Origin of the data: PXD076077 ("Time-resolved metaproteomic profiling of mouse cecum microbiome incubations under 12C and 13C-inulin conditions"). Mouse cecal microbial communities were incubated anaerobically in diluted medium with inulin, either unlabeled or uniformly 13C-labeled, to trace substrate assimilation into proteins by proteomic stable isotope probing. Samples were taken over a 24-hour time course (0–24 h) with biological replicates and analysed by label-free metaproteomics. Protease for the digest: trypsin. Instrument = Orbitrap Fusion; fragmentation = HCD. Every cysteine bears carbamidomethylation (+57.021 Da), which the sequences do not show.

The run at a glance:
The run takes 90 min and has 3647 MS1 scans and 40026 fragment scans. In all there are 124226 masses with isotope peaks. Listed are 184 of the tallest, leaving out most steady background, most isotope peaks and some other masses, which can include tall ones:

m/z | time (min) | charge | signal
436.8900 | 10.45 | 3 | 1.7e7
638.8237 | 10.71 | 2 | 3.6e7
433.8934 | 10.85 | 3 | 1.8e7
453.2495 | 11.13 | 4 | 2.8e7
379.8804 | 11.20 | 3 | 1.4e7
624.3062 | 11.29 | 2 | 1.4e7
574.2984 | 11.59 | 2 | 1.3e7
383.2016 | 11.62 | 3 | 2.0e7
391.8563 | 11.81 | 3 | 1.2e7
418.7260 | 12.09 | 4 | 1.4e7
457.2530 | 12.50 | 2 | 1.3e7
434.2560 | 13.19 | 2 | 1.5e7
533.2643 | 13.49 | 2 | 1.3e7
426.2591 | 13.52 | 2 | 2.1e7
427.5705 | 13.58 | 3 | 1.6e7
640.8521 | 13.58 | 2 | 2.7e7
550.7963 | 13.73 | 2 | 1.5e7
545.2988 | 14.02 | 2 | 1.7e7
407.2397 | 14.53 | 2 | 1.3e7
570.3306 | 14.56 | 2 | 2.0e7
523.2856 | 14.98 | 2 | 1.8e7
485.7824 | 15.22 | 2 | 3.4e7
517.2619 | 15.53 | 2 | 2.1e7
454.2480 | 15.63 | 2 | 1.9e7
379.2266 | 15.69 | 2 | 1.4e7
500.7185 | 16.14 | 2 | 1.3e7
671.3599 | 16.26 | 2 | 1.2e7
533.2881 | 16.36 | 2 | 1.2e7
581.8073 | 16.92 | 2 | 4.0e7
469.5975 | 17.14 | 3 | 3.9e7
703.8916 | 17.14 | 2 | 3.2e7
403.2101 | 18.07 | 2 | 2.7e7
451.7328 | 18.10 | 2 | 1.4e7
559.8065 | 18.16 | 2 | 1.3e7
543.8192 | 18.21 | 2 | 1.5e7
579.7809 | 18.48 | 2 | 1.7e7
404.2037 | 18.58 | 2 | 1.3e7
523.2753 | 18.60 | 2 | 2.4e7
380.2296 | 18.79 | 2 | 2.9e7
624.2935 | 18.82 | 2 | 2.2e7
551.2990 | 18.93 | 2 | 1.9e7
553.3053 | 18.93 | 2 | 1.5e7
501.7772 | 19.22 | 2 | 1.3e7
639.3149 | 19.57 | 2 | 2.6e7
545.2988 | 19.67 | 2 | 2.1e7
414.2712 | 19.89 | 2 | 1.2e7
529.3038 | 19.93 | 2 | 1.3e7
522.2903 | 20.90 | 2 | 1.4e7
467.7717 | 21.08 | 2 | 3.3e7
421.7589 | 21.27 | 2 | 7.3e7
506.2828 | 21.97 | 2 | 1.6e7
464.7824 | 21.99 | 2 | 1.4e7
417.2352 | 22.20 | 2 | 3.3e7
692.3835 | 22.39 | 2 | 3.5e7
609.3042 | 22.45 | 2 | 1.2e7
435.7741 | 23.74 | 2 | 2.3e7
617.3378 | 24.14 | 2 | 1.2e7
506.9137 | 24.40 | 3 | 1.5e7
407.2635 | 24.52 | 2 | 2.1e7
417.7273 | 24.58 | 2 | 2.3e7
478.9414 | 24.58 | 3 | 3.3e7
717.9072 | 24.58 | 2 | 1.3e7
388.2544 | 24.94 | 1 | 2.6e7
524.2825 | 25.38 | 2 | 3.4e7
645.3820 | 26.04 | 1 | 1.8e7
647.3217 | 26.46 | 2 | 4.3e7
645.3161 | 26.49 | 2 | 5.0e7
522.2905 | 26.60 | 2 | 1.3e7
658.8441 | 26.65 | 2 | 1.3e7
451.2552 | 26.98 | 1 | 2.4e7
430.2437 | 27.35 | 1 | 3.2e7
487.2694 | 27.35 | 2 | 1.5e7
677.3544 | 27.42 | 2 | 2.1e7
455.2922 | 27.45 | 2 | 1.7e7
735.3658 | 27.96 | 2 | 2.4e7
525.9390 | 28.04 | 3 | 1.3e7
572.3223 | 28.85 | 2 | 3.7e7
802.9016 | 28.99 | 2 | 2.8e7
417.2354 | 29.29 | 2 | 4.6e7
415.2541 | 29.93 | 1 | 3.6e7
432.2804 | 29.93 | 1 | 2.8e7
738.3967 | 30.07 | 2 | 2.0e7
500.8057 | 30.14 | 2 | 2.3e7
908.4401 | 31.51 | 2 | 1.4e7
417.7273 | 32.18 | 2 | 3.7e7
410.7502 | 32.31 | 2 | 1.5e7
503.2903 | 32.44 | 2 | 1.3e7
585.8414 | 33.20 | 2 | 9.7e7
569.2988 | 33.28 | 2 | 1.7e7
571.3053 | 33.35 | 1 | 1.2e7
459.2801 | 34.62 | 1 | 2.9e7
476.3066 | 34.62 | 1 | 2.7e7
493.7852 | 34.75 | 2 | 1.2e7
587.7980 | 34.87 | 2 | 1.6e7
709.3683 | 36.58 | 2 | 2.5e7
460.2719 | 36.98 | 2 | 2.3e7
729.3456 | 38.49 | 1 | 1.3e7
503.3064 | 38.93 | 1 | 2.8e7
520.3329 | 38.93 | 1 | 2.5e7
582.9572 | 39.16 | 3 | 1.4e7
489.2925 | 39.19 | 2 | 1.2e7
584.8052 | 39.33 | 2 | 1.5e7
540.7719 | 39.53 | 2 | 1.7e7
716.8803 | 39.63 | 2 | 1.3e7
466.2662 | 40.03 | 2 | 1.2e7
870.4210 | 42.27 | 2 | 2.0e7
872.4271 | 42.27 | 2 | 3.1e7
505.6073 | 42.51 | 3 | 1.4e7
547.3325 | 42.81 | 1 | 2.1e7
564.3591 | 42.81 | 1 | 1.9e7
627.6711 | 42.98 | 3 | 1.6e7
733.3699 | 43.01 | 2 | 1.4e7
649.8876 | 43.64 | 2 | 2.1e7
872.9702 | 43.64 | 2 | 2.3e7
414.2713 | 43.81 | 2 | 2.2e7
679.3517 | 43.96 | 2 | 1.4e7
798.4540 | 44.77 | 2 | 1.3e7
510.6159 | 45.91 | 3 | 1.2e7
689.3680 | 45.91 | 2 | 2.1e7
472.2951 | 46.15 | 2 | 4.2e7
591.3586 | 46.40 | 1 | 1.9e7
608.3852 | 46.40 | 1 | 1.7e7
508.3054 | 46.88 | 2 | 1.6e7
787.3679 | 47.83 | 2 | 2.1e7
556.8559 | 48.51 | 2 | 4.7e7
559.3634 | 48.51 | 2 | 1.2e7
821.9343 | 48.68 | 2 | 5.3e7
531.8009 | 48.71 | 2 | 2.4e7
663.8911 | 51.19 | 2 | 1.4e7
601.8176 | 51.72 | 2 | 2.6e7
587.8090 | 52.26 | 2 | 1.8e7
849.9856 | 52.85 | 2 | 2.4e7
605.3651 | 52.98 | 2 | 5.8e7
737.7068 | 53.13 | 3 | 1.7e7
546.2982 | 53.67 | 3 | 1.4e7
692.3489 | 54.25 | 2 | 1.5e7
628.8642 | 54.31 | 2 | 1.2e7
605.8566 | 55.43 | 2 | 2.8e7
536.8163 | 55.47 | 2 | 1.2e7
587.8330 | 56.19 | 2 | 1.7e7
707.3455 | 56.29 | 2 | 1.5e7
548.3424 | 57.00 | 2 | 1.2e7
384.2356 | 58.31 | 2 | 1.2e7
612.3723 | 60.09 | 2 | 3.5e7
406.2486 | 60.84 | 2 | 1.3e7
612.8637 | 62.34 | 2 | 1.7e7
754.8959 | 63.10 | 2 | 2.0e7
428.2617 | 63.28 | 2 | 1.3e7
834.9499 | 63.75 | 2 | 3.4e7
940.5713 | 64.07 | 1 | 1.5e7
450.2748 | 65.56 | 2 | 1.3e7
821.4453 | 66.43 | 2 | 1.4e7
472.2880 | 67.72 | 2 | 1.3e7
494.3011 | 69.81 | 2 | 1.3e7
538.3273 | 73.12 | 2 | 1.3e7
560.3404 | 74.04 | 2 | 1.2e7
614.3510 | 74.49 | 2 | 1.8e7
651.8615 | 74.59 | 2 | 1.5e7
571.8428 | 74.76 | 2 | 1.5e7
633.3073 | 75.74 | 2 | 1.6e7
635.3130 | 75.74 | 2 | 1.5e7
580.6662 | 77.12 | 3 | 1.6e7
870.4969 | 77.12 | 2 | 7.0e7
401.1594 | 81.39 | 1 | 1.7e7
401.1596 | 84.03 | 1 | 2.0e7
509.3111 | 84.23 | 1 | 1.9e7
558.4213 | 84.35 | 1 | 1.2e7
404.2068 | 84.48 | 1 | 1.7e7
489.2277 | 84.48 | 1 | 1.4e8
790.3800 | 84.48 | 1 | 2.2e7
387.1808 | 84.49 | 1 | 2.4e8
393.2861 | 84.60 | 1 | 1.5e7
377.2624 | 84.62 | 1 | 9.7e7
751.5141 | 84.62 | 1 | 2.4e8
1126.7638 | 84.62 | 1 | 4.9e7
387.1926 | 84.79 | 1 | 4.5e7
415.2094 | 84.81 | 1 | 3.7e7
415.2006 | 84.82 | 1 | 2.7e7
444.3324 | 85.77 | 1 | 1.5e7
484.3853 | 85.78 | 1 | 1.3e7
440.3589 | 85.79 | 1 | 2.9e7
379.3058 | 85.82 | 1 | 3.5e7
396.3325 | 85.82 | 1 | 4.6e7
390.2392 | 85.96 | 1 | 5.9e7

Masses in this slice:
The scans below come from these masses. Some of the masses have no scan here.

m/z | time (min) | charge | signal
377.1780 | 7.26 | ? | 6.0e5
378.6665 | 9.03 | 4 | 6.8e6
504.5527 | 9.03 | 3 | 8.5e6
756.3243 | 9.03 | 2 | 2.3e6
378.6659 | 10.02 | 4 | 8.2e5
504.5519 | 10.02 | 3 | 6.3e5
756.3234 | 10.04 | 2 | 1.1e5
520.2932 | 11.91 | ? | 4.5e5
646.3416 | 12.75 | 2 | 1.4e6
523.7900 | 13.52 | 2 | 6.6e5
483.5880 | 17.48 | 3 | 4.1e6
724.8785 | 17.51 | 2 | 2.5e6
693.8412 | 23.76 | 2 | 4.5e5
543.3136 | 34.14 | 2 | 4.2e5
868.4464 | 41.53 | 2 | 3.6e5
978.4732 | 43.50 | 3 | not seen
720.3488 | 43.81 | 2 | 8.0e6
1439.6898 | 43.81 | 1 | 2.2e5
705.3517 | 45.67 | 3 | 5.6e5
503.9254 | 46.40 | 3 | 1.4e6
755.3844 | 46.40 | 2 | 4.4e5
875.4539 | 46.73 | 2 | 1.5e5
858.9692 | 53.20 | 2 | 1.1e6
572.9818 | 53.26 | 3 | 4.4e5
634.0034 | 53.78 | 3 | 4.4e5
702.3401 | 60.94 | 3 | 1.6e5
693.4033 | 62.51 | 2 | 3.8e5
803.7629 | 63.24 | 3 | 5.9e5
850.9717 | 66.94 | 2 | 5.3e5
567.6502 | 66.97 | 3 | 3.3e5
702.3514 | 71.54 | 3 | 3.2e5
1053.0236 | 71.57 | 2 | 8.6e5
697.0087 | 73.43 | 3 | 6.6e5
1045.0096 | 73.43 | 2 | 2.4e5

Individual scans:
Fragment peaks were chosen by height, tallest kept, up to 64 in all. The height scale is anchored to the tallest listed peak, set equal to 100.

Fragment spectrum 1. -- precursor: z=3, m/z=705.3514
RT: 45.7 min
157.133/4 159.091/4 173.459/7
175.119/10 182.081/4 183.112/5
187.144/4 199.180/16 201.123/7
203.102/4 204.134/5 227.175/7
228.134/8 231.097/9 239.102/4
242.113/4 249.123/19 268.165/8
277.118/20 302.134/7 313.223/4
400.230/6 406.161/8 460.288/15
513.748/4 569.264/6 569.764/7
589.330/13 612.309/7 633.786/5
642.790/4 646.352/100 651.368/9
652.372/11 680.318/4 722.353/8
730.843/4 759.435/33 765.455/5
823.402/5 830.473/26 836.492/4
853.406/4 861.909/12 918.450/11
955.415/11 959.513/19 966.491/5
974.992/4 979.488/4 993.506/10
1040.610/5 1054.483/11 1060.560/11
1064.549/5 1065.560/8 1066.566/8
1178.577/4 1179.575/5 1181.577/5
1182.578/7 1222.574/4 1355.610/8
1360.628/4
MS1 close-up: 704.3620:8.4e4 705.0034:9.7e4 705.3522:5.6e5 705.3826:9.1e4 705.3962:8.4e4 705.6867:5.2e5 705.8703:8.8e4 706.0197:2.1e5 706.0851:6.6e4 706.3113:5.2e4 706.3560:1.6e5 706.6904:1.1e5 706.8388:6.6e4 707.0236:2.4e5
Peptide call: FEEYKGSNVTEAIGESVVR [near certain, 99%]
Annotated peaks:
ion	m/z
y(1)	175.119
y(4)	460.288
y(5)	589.330
y(6)	646.352
y(7)	759.435
y(8)	830.473
y(9)	959.513
y(10)	1060.560
b(2)	277.118
b(3)	406.161
b(8)	955.415
b(9)	1054.483
b(11)(2+)	642.790
b(12)	1355.610
y(18)-H2O(2+)	974.992
b(10)-H2O(2+)	569.264
b(11)-H2O(2+)	633.786
a(2)	249.123
VT-H2O internal	183.112
VT internal	201.123
TE-CO internal	203.102
TE internal	231.097
TEA internal	302.134
b(10)-H2O(2+) iso1	569.764

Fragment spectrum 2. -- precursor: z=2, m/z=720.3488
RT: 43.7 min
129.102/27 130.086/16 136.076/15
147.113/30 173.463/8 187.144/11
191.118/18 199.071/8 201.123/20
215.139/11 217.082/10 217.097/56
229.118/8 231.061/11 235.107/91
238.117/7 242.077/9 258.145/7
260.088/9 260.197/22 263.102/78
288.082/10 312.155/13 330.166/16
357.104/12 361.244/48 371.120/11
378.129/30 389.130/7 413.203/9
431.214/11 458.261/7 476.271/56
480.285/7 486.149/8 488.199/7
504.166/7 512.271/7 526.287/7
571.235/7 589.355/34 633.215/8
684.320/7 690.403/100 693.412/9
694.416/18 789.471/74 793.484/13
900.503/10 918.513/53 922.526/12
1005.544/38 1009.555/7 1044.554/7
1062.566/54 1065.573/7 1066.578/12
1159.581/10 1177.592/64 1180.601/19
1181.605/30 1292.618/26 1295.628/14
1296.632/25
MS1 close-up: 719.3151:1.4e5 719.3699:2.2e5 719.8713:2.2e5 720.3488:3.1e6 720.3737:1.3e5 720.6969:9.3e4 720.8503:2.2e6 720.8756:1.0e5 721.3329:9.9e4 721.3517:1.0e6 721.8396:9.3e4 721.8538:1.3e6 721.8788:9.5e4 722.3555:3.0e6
Peptide call: FDDGSEVTIDTLK [near certain, 99%]
Annotated peaks:
ion	m/z
y(1)	147.113
y(2)	260.197
y(3)	361.244
y(4)	476.271
y(5)	589.355
y(6)	690.403
y(7)	789.471
y(8)	918.513
y(9)	1005.544
y(10)	1062.566
y(11)	1177.592
y(12)	1292.618
b(2)	263.102
b(3)	378.129
y(1)-H2O	129.102
y(1)-NH3	130.086
y(4)-H2O	458.261
y(8)-H2O	900.503
y(10)-H2O	1044.554
y(11)-H2O	1159.581
b(5)-H2O	504.166
b(6)-H2O	633.215
a(2)	235.107
TI-CO internal	187.144
SE-H2O internal	199.071
VT internal	201.123
TI internal	215.139
SE internal	217.082
EV internal	229.118
DD internal	231.061
DGS-H2O internal	242.077
DGS internal	260.088
DDG internal	288.082
EVT-H2O internal	312.155
EVT internal	330.166
DGSE internal	389.130
TIDT internal	431.214

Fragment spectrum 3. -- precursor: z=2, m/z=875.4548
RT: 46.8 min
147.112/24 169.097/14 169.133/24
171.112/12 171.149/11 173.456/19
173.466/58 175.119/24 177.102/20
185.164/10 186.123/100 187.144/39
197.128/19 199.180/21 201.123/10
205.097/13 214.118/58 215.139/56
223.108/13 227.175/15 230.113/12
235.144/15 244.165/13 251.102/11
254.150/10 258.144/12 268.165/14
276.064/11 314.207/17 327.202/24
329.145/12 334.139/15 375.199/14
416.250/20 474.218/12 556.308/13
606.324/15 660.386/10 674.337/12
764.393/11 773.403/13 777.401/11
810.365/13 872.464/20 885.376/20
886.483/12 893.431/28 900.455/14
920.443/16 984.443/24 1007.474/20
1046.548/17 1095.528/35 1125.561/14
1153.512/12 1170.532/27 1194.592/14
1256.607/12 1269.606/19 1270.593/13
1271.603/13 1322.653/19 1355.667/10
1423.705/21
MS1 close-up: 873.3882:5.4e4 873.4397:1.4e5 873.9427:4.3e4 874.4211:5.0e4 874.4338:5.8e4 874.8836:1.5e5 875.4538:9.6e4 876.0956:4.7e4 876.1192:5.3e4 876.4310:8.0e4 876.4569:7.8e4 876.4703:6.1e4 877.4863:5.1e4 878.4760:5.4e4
Peptide call: no reliable match

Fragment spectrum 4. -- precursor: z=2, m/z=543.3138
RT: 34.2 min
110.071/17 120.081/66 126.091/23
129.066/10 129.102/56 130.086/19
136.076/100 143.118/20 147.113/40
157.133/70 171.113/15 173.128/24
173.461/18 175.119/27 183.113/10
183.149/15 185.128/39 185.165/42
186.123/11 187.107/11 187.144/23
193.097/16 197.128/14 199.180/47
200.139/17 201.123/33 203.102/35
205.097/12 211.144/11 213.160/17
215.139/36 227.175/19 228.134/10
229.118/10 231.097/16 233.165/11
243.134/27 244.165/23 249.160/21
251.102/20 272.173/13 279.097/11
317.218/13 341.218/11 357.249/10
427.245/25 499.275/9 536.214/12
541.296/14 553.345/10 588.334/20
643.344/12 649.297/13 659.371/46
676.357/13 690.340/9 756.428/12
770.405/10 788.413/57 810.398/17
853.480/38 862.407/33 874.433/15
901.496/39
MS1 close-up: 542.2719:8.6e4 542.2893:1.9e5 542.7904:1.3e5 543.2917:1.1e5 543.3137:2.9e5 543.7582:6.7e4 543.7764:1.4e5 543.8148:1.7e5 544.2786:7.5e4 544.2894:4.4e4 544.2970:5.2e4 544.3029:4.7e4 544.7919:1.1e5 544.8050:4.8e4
Peptide call: ALLEQVDGLK [likely, 70%] or ALIENIGEVK [long shot, 15%]
Annotated peaks (best match):
ion	m/z
y(1)	147.113
y(3)	317.218
y(6)	659.371
y(7)	788.413
y(8)	901.496
b(2)	185.128
y(1)-H2O	129.102
y(1)-NH3	130.086
y(7)-H2O	770.405
a(2)	157.133

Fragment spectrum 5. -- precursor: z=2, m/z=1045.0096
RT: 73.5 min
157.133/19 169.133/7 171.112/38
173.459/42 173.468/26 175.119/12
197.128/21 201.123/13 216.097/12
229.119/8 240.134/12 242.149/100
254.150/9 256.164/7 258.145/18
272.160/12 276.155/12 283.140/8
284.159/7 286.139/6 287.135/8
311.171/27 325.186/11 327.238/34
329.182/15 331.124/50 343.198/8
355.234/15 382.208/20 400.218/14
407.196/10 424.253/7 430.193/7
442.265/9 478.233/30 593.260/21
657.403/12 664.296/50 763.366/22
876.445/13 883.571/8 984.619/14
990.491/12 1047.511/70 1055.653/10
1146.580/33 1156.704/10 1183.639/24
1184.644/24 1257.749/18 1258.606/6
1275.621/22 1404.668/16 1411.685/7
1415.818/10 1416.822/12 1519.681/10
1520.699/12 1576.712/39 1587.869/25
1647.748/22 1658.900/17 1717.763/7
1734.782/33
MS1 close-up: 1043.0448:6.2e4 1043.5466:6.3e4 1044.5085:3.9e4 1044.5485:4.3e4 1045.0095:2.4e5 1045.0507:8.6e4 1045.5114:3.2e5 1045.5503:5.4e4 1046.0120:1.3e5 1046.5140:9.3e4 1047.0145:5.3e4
Peptide call: VAAISAGDEEVGNLVADAMEK [near certain, 99%]
Annotated peaks:
ion	m/z
y(2)	276.155
y(3)	407.196
y(4)	478.233
y(5)	593.260
y(6)	664.296
y(7)	763.366
y(8)	876.445
y(9)	990.491
y(10)	1047.511
y(11)	1146.580
y(12)	1275.621
y(13)	1404.668
y(14)	1519.681
y(15)	1576.712
y(16)	1647.748
y(17)	1734.782
b(2)	171.112
b(3)	242.149
b(4)	355.234
b(5)	442.265
y(2)-H2O	258.145
y(12)-NH3	1258.606
y(17)-NH3	1717.763
b(5)-H2O	424.253
a(4)	327.238
IS internal	201.123
SAG internal	216.097
EV internal	229.119
AIS-H2O internal	254.150
AAI internal	256.164
AIS internal	272.160
EVG internal	286.139
ISAG internal	329.182
SAGD internal	331.124
AAIS internal	343.198

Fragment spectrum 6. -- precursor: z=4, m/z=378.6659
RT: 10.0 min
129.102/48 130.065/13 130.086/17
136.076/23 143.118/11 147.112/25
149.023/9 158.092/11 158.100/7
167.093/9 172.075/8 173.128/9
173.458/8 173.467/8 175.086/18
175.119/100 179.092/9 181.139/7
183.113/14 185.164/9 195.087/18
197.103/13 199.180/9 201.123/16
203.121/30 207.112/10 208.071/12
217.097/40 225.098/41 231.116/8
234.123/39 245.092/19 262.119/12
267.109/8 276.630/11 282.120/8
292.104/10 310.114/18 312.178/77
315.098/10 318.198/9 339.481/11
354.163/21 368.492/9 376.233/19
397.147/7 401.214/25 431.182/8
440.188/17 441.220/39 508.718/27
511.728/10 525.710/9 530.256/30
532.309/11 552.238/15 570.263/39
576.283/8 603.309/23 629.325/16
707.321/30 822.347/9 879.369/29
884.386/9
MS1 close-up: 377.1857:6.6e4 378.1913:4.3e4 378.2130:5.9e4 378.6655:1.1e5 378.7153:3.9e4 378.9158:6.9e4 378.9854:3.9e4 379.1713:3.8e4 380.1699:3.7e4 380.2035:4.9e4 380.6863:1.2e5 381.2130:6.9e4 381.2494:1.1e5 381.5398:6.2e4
Peptide call: FNFSHGDHEEHR [near certain, 99%]
Annotated peaks:
ion	m/z
y(1)	175.119
y(2)	312.178
y(3)	441.220
y(4)	570.263
y(5)	707.321
y(5)(2+)	354.163
y(6)	822.347
y(7)	879.369
y(7)(2+)	440.188
y(8)(2+)	508.718
y(8)(3+)	339.481
y(9)(2+)	552.238
y(9)(3+)	368.492
b(2)	262.119
y(1)-NH3	158.092
y(4)-H2O(2+)	276.630
y(7)-H2O(2+)	431.182
b(2)-NH3	245.092
a(2)	234.123
HG-CO internal	167.093
HG internal	195.087
SH-CO internal	197.103
SH internal	225.098
HE internal	267.109
SHG internal	282.120
HGD internal	310.114
SHGD internal	397.147

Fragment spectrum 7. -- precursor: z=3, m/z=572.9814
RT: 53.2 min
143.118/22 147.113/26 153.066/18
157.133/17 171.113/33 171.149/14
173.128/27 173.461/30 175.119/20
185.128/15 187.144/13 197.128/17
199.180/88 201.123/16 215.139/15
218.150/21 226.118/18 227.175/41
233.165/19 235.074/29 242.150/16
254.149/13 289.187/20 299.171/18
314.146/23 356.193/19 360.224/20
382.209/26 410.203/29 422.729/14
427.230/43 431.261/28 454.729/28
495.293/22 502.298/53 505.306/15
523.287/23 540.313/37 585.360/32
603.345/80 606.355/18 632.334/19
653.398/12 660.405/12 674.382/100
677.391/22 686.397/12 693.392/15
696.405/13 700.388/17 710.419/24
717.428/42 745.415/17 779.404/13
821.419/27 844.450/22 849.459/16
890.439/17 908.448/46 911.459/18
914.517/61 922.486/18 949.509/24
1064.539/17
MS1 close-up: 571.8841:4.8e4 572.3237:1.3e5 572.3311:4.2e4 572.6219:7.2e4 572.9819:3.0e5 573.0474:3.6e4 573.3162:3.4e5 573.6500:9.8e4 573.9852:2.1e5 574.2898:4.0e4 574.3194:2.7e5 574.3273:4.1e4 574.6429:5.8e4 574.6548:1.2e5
Peptide call: LGANAILGVSM[+15.9949]ATAAAAAK [near certain, 99%]
Annotated peaks:
ion	m/z
y(1)	147.113
y(2)	218.150
y(3)	289.187
y(4)	360.224
y(5)	431.261
y(6)	502.298
y(7)	603.345
y(8)	674.382
y(9)	821.419
y(10)	908.448
y(10)(2+)	454.729
y(12)	1064.539
b(2)	171.113
b(3)	242.150
b(4)	356.193
b(5)	427.230
b(6)	540.313
b(7)	653.398
b(8)	710.419
y(2)-NH3	201.123
y(10)-CH4SO	844.450
y(10)-H2O	890.439
y(10)-CH4SO(2+)	422.729
b(5)-NH3	410.203
b(6)-NH3	523.287
b(8)-NH3	693.392
a(2)	143.118
AI-CO internal	157.133
AI internal	185.128
IL-CO internal	199.180
IL internal	227.175
SM[+15.9949] internal	235.074
NAI internal	299.171
GANA internal	314.146

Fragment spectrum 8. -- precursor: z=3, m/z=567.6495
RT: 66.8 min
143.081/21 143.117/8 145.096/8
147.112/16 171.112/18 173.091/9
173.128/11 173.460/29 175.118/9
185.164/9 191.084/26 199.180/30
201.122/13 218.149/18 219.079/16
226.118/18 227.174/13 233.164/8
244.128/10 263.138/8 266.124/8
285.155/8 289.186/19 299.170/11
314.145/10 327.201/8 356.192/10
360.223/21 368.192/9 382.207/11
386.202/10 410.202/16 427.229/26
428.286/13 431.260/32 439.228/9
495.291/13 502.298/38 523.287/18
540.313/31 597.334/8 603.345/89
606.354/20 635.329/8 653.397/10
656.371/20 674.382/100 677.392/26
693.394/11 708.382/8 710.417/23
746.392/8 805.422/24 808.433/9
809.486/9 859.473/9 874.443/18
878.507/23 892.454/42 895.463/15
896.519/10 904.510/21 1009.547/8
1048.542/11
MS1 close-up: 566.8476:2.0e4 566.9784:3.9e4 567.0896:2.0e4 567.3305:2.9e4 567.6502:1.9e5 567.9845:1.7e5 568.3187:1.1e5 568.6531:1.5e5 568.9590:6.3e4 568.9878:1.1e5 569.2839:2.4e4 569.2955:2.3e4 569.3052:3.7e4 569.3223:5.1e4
Compared with scan 7, this peptide measures about 16.00 Da lighter. Recurring here: scan 7's y(1), y(2), y(3), y(4), y(5), y(6), y(7) and y(8). Moved by the same mass: that scan's y(9) to 805.422, y(10) to 892.454, y(12) to 1048.542.
Peptide call: LGANAILGVSMATAAAAAK [near certain, 99%]
Annotated peaks:
ion	m/z
y(1)	147.112
y(2)	218.149
y(3)	289.186
y(3)(2+)	145.096
y(4)	360.223
y(5)	431.260
y(6)	502.298
y(7)	603.345
y(8)	674.382
y(9)	805.422
y(10)	892.454
y(12)	1048.542
b(2)	171.112
b(4)	356.192
b(5)	427.229
b(6)	540.313
b(7)	653.397
b(8)	710.417
b(9)	809.486
b(10)	896.519
y(2)-NH3	201.122
y(8)-H2O	656.371
y(10)-H2O	874.443
b(5)-NH3	410.202
b(6)-NH3	523.287
b(8)-NH3	693.394
b(10)-H2O	878.507
b(11)-H2O	1009.547
a(2)	143.117
AA internal	143.081
AT internal	173.091
SM-CO internal	191.084
IL-CO internal	199.180
SM internal	219.079
GVS-H2O internal	226.118
IL internal	227.174
GVS internal	244.128
AAAA internal	285.155
NAI internal	299.170
GANA internal	314.145

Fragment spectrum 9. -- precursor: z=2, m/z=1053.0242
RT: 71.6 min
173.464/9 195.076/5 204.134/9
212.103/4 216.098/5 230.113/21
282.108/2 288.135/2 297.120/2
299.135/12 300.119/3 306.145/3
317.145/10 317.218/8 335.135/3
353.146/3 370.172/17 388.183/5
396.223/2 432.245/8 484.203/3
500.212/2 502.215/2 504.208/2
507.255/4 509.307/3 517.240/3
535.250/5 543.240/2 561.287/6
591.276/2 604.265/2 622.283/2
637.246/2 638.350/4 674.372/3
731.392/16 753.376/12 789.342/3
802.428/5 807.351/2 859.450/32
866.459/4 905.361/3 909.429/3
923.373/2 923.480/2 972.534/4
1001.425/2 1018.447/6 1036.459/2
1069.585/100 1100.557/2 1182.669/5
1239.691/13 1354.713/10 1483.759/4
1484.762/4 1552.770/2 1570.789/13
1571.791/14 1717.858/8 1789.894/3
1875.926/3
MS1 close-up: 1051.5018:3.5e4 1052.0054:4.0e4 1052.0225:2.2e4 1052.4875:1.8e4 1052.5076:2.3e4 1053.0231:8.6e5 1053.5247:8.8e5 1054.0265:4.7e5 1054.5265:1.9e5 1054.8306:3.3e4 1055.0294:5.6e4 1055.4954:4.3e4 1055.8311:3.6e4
Peptide call: TQSAFSEDGLPIGAGLEDLGK [very likely, 85%] or SQTAFSEDGLPIGAGLEDLGK [long shot, 5%]
Annotated peaks (best match):
ion	m/z
y(2)	204.134
y(3)	317.218
y(4)	432.245
y(5)	561.287
y(6)	674.372
y(7)	731.392
y(8)	802.428
y(9)	859.450
y(10)	972.534
y(11)	1069.585
y(12)	1182.669
y(13)	1239.691
y(14)	1354.713
y(15)	1483.759
y(16)	1570.789
y(17)	1717.858
y(19)	1875.926
b(2)	230.113
b(3)	317.145
b(4)	388.183
b(5)	535.250
b(6)	622.283
b(9)	923.373
b(10)	1036.459
y(16)-H2O	1552.770
b(2)-H2O	212.103
b(3)-H2O	299.135
b(3)-NH3	300.119
b(4)-H2O	370.172
b(5)-H2O	517.240
b(9)-H2O	905.361
b(10)-H2O	1018.447
a(5)	507.255
QS internal	216.098
SAF-H2O internal	288.135
SAF internal	306.145
PIGAG internal	396.223
PIGAGL internal	509.307
y(15) iso1	1484.762
y(16) iso1	1571.791

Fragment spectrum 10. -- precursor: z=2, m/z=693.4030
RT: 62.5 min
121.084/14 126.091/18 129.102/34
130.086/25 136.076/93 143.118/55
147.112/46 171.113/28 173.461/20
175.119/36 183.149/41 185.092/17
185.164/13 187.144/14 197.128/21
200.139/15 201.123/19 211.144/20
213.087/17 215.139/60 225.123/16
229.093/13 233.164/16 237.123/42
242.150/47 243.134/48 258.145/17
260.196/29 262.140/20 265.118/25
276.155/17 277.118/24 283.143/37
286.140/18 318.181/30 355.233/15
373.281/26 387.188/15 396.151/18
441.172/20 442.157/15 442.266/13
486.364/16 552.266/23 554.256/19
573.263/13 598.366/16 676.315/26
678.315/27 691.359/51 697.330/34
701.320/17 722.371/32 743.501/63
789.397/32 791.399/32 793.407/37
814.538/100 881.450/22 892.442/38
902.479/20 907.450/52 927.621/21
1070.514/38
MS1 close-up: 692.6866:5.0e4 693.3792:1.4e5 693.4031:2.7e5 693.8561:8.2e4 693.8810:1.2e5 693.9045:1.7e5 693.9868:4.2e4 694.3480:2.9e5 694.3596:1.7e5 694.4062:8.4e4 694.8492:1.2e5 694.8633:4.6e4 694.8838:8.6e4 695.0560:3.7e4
Peptide call: ETNNLAGSILLLK [near certain, 99%]
Annotated peaks:
ion	m/z
y(1)	147.112
y(2)	260.196
y(3)	373.281
y(4)	486.364
y(7)	743.501
y(8)	814.538
y(9)	927.621
y(1)-H2O	129.102
y(1)-NH3	130.086
b(2)-H2O	213.087
b(4)-H2O	441.172
b(4)-NH3	442.157
b(5)-H2O	554.256
LAG internal	242.150
GSI internal	258.145

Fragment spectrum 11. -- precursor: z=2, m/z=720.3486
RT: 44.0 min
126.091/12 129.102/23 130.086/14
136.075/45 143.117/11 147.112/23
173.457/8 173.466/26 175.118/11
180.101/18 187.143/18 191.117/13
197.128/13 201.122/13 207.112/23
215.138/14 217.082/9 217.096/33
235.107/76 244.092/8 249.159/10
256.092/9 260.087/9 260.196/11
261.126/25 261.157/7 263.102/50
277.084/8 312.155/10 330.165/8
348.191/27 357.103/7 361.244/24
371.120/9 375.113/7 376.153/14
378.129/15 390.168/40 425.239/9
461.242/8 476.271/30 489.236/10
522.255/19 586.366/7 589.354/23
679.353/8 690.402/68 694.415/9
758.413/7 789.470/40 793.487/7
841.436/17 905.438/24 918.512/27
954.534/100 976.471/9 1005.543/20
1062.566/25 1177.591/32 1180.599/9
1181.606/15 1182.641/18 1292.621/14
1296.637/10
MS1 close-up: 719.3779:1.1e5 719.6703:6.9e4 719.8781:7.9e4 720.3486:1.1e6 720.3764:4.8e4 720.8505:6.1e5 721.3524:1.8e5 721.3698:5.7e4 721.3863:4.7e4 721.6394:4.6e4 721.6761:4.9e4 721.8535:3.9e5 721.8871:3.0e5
Same precursor as scan 2 and at about the same time. Shared peaks include scan 2's y(5), y(6), y(7), y(8), y(9), y(10), y(11) and y(12).
Peptide call: FDDGSEVTIDTLK [near certain, 99%]
Annotated peaks:
ion	m/z
y(1)	147.112
y(2)	260.196
y(3)	361.244
y(4)	476.271
y(5)	589.354
y(6)	690.402
y(7)	789.470
y(8)	918.512
y(9)	1005.543
y(10)	1062.566
y(11)	1177.591
y(12)	1292.621
b(2)	263.102
b(3)	378.129
y(1)-H2O	129.102
y(1)-NH3	130.086
a(2)	235.107
DGS internal	260.087
EVT-H2O internal	312.155
EVT internal	330.165
DDGS internal	375.113

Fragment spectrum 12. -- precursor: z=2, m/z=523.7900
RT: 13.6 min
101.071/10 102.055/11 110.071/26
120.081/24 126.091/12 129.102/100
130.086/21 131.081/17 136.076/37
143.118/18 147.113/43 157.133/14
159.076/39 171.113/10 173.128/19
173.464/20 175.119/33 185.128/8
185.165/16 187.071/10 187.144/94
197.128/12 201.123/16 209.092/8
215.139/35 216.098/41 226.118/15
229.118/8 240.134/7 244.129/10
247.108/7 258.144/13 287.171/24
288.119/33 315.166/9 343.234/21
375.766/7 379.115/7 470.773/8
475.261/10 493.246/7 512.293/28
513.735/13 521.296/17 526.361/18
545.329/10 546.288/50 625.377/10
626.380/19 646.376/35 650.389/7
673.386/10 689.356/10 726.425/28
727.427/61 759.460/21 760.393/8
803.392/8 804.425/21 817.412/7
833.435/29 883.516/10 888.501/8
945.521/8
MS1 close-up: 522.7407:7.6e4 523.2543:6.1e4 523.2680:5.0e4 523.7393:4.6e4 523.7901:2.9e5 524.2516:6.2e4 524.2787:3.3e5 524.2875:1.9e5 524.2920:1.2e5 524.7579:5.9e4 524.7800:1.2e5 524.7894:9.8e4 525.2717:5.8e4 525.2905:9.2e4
Peptide call: TGEITTTPVK [near certain, 99%]
Annotated peaks:
ion	m/z
y(1)	147.113
y(3)	343.234
y(5)	545.329
y(6)	646.376
y(7)	759.460
y(8)	888.501
y(9)	945.521
b(2)	159.076
b(3)	288.119
y(1)-H2O	129.102
y(1)-NH3	130.086
a(2)	131.081
imm. E	102.055

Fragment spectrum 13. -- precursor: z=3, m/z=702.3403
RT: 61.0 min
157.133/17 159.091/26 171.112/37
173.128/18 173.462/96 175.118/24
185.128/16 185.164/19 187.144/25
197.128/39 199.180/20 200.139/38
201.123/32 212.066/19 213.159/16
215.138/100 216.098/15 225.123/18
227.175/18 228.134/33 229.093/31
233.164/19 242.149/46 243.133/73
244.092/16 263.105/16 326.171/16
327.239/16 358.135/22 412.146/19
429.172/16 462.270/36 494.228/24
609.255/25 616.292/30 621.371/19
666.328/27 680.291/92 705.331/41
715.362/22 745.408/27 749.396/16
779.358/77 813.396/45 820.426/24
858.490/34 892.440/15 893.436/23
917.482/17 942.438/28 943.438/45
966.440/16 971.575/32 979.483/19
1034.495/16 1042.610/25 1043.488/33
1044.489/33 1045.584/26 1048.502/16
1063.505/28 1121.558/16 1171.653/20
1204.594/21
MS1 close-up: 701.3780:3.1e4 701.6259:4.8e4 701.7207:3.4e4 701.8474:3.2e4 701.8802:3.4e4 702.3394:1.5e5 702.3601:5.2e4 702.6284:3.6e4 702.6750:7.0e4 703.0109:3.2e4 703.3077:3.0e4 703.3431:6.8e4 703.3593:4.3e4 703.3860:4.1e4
Compared with scan 5, the neutral mass is about 15.99 Da heavier. Recurring here: that scan's b(2) and b(3). Shifted by that mass: that scan's y(4) to 494.228, y(5) to 609.255, y(6) to 680.291, y(7) to 779.358, y(8) to 892.440.
Peptide call: VAAISAGDEEVGNLVADAM[+15.9949]EK [very likely, 90%]
Annotated peaks:
ion	m/z
y(4)	494.228
y(5)	609.255
y(6)	680.291
y(7)	779.358
y(8)	892.440
y(10)	1063.505
b(2)	171.112
b(3)	242.149
b(10)	943.438
y(6)-CH4SO	616.292
y(7)-CH4SO	715.362
SAG internal	216.098
AGD internal	244.092

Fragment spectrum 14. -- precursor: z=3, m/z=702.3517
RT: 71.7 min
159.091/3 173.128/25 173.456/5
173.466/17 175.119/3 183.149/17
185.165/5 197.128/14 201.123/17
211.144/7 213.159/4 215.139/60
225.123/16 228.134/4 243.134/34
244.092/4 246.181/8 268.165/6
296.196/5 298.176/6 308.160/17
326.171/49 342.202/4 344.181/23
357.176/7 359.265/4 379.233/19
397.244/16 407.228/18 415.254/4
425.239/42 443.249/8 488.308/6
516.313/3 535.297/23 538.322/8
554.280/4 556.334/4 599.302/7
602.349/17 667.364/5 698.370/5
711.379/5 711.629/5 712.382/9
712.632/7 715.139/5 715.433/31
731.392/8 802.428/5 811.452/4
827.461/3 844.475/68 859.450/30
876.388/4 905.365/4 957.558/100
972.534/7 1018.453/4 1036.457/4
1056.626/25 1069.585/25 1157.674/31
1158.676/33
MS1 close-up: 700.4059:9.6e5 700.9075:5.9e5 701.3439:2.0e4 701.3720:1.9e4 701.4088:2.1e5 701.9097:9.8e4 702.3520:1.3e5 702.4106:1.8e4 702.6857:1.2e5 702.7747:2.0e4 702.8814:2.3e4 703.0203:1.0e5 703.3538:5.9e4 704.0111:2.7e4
Peptide call: SQTAFSEDGLPIGAGLEDLGK [toss-up, 50%] or TQSAFSEDGLPIGAGLEDLGK [long shot, 35%]
Annotated peaks (best match):
ion	m/z
y(7)	731.392
y(8)	802.428
y(9)	859.450
y(10)	972.534
y(11)	1069.585
y(11)(2+)	535.297
b(10)	1036.457
b(9)-H2O	905.365
b(10)-H2O	1018.453

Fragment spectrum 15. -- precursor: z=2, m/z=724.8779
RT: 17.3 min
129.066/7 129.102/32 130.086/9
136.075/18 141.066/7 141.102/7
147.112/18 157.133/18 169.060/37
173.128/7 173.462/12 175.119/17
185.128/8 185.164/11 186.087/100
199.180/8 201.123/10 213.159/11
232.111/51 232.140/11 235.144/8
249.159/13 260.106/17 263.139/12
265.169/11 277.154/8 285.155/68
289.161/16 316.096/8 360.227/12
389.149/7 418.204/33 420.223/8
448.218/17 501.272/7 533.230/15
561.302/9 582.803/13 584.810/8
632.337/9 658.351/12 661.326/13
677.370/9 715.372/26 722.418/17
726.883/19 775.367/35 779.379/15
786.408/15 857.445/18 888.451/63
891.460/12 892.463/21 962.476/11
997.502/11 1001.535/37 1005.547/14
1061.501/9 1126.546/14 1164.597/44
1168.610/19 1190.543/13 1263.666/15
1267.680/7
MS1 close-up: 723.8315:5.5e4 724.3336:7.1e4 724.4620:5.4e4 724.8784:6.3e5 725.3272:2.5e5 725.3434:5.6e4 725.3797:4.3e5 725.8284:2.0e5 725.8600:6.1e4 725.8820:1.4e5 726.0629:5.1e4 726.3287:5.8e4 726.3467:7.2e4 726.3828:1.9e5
Peptide call: GQVYILNKDEGGR [near certain, 99%]
Annotated peaks:
ion	m/z
y(1)	175.119
y(2)	232.140
y(3)	289.161
y(4)	418.204
y(5)	533.230
y(6)	661.326
y(7)	775.367
y(8)	888.451
y(9)	1001.535
y(9)(2+)	501.272
y(10)	1164.597
y(10)(2+)	582.803
y(11)	1263.666
y(11)(2+)	632.337
b(2)	186.087
b(3)	285.155
b(4)	448.218
b(5)	561.302
b(2)-NH3	169.060
a(4)	420.223
VY-CO internal	235.144
YI-CO internal	249.159
VY internal	263.139
YI internal	277.154
imm. Y	136.075
Another precursor seems to contribute: CVEGM[+15.9949]AAGPSLEGR/2 at m/z 725.33, with b(2) 260.106, b(3) 389.149, y(6) 658.351, y(7) 715.372, y(8) 786.408, y(9) 857.445, y(11) 1061.501, y(12) 1190.543

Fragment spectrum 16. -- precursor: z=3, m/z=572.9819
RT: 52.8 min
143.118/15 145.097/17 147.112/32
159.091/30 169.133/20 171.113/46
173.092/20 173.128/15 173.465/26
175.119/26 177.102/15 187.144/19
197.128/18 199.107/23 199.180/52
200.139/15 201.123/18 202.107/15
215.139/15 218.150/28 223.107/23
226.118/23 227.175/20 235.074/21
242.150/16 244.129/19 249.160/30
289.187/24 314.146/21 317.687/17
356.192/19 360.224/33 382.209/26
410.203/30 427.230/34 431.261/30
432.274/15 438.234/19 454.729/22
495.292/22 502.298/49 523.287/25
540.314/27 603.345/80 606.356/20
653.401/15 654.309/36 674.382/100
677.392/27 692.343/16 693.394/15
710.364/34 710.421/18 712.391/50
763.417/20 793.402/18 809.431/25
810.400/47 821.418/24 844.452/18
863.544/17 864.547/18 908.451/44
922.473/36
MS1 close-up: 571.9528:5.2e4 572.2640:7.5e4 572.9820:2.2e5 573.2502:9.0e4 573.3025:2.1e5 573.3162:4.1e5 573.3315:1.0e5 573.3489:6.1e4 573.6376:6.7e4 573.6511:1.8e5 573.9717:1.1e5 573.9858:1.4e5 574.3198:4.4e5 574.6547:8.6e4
Same precursor as scan 7 and at about the same time. The peaks in common include scan 7's y(4), y(5), y(6), y(7), y(8), y(9), y(10) and y(10)(2+).
Peptide call: LGANAILGVSM[+15.9949]ATAAAAAK [near certain, 99%]
Annotated peaks:
ion	m/z
y(1)	147.112
y(2)	218.150
y(3)	289.187
y(3)(2+)	145.097
y(4)	360.224
y(5)	431.261
y(6)	502.298
y(7)	603.345
y(8)	674.382
y(9)	821.418
y(10)	908.451
y(10)(2+)	454.729
b(2)	171.113
b(3)	242.150
b(4)	356.192
b(5)	427.230
b(6)	540.314
b(7)	653.401
b(8)	710.421
y(2)-H2O	200.139
y(2)-NH3	201.123
y(10)-CH4SO	844.452
b(5)-NH3	410.203
b(6)-NH3	523.287
b(8)-NH3	693.394
a(2)	143.118
AT internal	173.092
IL-CO internal	199.180
GVS-H2O internal	226.118
IL internal	227.175
SM[+15.9949] internal	235.074
GVS internal	244.129
GANA internal	314.146

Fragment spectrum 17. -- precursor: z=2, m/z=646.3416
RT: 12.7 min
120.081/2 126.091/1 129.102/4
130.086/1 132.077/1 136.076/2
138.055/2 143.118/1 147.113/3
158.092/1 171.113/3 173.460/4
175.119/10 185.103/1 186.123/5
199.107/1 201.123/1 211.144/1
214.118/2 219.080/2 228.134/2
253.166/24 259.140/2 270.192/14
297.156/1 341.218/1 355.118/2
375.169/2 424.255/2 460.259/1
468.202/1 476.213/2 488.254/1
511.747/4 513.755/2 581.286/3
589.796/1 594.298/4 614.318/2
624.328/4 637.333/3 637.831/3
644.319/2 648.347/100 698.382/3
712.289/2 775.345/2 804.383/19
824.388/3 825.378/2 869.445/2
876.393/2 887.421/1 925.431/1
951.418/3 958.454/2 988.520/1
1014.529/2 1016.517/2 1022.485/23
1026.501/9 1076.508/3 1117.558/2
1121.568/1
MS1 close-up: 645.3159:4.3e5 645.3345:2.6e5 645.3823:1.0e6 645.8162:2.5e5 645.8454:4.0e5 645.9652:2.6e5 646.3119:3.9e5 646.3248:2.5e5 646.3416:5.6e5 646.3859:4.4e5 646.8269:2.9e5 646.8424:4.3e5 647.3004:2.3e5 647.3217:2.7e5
Peptide call: LRPTTEGNFTR [near certain, 99%]
Annotated peaks:
ion	m/z
y(1)	175.119
y(5)	594.298
y(7)	824.388
y(8)	925.431
y(9)	1022.485
y(9)(2+)	511.747
y(10)(2+)	589.796
b(2)	270.192
b(6)	698.382
b(8)	869.445
b(9)	1016.517
b(10)	1117.558
y(1)-NH3	158.092
y(2)-NH3	259.140
y(10)-NH3(2+)	581.286
b(2)-NH3	253.166
a(9)	988.520
prec-H2O(2+)	637.333
prec-NH3(2+)	637.831
imm. F	120.081

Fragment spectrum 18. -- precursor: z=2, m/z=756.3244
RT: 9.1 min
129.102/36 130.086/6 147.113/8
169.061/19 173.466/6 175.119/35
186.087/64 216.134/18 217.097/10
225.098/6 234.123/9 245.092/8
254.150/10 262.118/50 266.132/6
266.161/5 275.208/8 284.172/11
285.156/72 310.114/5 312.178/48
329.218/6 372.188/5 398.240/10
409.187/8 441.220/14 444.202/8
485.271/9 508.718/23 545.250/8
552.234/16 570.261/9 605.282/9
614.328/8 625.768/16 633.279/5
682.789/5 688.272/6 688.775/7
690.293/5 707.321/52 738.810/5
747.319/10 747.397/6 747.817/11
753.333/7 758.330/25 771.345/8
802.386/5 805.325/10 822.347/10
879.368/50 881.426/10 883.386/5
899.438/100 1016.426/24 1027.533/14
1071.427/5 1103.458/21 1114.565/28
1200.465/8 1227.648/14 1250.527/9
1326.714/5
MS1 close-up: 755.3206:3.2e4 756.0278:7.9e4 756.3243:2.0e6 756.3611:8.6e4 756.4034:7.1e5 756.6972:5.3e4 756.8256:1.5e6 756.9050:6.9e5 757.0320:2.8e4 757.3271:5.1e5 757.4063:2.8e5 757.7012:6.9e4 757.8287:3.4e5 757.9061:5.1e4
Same neutral mass as scan 6, in a different charge state. Recurring here: scan 6's y(2), y(3), y(4), y(5), y(6), y(7), y(8)(2+) and y(9)(2+).
Peptide call: FNFSHGDHEEHR [near certain, 99%]
Annotated peaks:
ion	m/z
y(1)	175.119
y(2)	312.178
y(3)	441.220
y(4)	570.261
y(5)	707.321
y(6)	822.347
y(7)	879.368
y(8)	1016.426
y(8)(2+)	508.718
y(9)	1103.458
y(9)(2+)	552.234
y(10)	1250.527
y(10)(2+)	625.768
y(11)(2+)	682.789
b(2)	262.118
b(3)	409.187
b(5)	633.279
b(6)	690.293
b(7)	805.325
b(9)	1071.427
b(10)	1200.465
b(2)-NH3	245.092
a(2)	234.123
a(5)	605.282
prec-H2O(2+)	747.319
prec-NH3(2+)	747.817
SH internal	225.098
HGD internal	310.114

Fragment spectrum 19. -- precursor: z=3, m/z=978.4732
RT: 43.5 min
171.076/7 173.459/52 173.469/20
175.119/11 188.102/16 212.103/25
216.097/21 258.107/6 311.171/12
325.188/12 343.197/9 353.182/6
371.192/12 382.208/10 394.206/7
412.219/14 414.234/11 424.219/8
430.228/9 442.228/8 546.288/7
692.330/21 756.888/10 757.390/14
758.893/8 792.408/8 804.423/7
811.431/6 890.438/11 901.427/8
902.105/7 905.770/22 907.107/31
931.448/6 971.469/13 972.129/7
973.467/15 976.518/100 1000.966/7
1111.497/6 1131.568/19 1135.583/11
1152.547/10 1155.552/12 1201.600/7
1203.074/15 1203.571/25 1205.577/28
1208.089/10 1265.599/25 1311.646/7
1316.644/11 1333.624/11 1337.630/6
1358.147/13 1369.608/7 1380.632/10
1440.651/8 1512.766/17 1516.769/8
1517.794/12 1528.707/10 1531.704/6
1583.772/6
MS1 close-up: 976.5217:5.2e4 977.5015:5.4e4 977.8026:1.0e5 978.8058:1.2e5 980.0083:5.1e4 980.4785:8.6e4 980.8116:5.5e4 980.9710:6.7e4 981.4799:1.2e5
Peptide call: NTPNVTGFVGSHGGGSKPSPLYDDEIER at M+3 [very likely, 90%]
Annotated peaks:
ion	m/z
y(1)	175.119
y(4)	546.288
y(11)	1333.624
y(19)(2+)	1000.966
y(22)(2+)	1152.547
y(23)(2+)	1203.074
y(26)(2+)	1358.147
y(26)(3+)	905.770
b(2)	216.097
b(20)-NH3(2+)	931.448
a(2)	188.102
prec-H2O(3+)	971.469
y(23)(2+) iso1	1203.571

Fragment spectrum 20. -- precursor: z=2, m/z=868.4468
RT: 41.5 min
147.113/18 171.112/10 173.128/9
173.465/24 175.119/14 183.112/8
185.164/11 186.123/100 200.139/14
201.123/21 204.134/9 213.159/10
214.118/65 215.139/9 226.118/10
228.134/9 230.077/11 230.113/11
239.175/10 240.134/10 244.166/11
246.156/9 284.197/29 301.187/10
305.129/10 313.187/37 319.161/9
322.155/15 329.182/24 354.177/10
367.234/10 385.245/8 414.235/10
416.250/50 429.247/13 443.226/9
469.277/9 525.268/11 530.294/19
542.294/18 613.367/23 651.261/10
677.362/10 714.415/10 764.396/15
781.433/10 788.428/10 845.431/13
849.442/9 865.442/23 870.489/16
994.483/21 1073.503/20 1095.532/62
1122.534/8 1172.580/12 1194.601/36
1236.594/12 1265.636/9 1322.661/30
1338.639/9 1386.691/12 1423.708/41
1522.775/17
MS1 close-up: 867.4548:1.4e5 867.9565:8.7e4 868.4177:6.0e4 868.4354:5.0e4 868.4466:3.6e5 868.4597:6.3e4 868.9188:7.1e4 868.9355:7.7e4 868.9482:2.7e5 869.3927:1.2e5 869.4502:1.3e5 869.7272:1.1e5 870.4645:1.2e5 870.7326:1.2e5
Peptide call: NVITGGVTETSFNPTAK [near certain, 99%]
Annotated peaks:
ion	m/z
y(1)	147.113
y(4)	416.250
y(5)	530.294
y(6)	677.362
y(7)	764.396
y(8)	865.442
y(9)	994.483
y(10)	1095.532
y(11)	1194.601
y(15)	1522.775
b(2)	214.118
b(6)	542.294
y(2)-H2O	200.139
y(2)-NH3	201.123
y(3)-H2O	301.187
b(6)-NH3	525.268
a(2)	186.123
VI-CO internal	185.164
VI internal	213.159
IT internal	215.139
ITGG internal	329.182

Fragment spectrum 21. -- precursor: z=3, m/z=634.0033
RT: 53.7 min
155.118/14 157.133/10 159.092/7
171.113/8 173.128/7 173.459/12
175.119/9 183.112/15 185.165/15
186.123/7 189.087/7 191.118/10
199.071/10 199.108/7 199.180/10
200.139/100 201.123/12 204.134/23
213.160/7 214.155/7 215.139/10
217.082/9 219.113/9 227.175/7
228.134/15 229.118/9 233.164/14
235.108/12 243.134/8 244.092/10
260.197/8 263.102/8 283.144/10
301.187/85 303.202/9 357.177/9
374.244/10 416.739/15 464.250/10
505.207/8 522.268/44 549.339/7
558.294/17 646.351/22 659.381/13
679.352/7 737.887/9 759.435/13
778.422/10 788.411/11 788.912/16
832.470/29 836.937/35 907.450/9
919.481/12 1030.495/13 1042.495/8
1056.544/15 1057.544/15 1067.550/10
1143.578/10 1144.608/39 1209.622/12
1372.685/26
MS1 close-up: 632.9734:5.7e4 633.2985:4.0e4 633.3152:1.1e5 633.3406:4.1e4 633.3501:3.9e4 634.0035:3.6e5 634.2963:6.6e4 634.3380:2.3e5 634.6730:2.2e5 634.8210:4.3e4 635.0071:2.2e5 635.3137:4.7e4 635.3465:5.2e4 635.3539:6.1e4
Peptide call: NIPTGTFIHNVELYPGK [near certain, 99%]
Annotated peaks:
ion	m/z
y(2)	204.134
y(3)	301.187
y(4)	464.250
y(8)	919.481
y(9)	1056.544
y(13)(2+)	737.887
y(14)(2+)	788.411
y(15)(2+)	836.937
y(15)(3+)	558.294
b(2)	228.134
y(2)-H2O	186.123
a(2)	200.139
PTGT internal	357.177
y(14)(2+) iso1	788.912
y(9) iso1	1057.544

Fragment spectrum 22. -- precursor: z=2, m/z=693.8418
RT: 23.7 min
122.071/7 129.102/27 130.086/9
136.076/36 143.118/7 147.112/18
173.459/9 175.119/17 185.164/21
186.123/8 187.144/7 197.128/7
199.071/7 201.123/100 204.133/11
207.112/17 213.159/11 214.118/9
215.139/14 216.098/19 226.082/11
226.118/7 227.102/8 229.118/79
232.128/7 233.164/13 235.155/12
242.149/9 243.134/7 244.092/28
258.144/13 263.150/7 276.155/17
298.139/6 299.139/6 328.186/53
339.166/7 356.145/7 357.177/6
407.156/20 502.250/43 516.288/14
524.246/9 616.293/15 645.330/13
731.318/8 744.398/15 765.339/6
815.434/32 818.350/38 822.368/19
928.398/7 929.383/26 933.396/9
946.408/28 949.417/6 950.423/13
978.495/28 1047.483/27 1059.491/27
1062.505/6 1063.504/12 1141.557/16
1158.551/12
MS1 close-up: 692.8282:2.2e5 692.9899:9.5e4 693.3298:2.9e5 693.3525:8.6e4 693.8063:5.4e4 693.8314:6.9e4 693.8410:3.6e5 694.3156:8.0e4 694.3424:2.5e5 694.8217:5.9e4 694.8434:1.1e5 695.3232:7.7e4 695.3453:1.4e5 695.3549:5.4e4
Peptide call: DIVIQSDNPEEK [near certain, 99%]
Annotated peaks:
ion	m/z
y(1)	147.112
y(2)	276.155
y(4)	502.250
y(5)	616.293
y(6)	731.318
y(7)	818.350
y(8)	946.408
y(9)	1059.491
y(10)	1158.551
b(2)	229.118
b(3)	328.186
y(1)-H2O	129.102
y(1)-NH3	130.086
y(2)-H2O	258.144
y(8)-H2O	928.398
y(8)-NH3	929.383
a(2)	201.123
IV-CO internal	185.164
IV internal	213.159
QS internal	216.098
PE internal	227.102
IQ internal	242.149
PEE internal	356.145

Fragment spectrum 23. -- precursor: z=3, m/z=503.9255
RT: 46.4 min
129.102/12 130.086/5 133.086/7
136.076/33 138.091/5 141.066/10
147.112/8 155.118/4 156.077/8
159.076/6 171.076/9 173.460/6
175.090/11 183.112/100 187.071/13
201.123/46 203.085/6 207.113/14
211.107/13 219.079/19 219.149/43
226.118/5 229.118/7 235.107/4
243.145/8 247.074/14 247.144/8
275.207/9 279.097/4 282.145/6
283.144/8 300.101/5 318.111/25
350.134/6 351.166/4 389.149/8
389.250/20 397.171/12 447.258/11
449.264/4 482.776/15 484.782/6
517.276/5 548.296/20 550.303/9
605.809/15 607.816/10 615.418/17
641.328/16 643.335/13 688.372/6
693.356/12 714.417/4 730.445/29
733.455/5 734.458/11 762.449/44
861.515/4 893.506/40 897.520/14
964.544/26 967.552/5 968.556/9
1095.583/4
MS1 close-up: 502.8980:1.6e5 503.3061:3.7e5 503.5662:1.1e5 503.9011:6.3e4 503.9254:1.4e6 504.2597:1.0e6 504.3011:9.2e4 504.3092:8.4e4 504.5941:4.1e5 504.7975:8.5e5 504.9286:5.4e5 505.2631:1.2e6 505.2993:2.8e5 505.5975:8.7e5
Peptide call: EVADMAYDIINKK [near certain, 99%]
Annotated peaks:
ion	m/z
y(1)	147.112
y(2)	275.207
y(3)	389.250
y(5)	615.418
y(6)	730.445
y(7)	893.506
y(7)(2+)	447.258
y(8)	964.544
y(8)(2+)	482.776
y(9)	1095.583
y(9)(2+)	548.296
y(10)(2+)	605.809
y(11)(2+)	641.328
b(2)	229.118
y(1)-H2O	129.102
y(1)-NH3	130.086
b(2)-H2O	211.107
b(3)-H2O	282.145
b(4)-H2O	397.171
a(2)	201.123
ADM internal	318.111
AYD internal	350.134
ADMA internal	389.149
imm. Y	136.076

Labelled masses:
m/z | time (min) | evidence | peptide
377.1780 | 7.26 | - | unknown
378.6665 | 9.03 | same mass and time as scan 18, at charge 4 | FNFSHGDHEEHR
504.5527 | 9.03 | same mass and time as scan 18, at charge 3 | FNFSHGDHEEHR
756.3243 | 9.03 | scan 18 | FNFSHGDHEEHR
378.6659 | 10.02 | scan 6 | FNFSHGDHEEHR
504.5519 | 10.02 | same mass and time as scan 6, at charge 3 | FNFSHGDHEEHR
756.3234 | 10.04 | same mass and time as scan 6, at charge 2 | FNFSHGDHEEHR
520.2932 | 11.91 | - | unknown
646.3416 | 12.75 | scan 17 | LRPTTEGNFTR
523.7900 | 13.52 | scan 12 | TGEITTTPVK
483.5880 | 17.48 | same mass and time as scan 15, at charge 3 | GQVYILNKDEGGR
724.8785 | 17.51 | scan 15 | GQVYILNKDEGGR
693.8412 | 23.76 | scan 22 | DIVIQSDNPEEK
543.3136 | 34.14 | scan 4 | ALLEQVDGLK (uncertain)
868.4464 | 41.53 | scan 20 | NVITGGVTETSFNPTAK
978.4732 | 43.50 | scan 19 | NTPNVTGFVGSHGGGSKPSPLYDDEIER at M+3
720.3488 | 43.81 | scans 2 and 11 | FDDGSEVTIDTLK
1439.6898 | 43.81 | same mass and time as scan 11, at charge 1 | FDDGSEVTIDTLK
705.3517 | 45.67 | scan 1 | FEEYKGSNVTEAIGESVVR
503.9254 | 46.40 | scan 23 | EVADMAYDIINKK
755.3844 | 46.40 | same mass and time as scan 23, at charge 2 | EVADMAYDIINKK
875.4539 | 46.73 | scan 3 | unknown
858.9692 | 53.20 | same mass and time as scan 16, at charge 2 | LGANAILGVSM[+15.9949]ATAAAAAK
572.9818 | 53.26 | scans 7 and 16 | LGANAILGVSM[+15.9949]ATAAAAAK
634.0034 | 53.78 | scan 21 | NIPTGTFIHNVELYPGK
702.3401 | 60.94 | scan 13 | VAAISAGDEEVGNLVADAM[+15.9949]EK
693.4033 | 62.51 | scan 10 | ETNNLAGSILLLK
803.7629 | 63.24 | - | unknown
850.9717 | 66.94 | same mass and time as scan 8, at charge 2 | LGANAILGVSMATAAAAAK
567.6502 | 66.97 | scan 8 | LGANAILGVSMATAAAAAK
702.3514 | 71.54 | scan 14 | SQTAFSEDGLPIGAGLEDLGK (uncertain)
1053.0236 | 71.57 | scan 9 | TQSAFSEDGLPIGAGLEDLGK
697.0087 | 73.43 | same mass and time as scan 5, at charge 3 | VAAISAGDEEVGNLVADAMEK
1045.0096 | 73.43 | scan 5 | VAAISAGDEEVGNLVADAMEK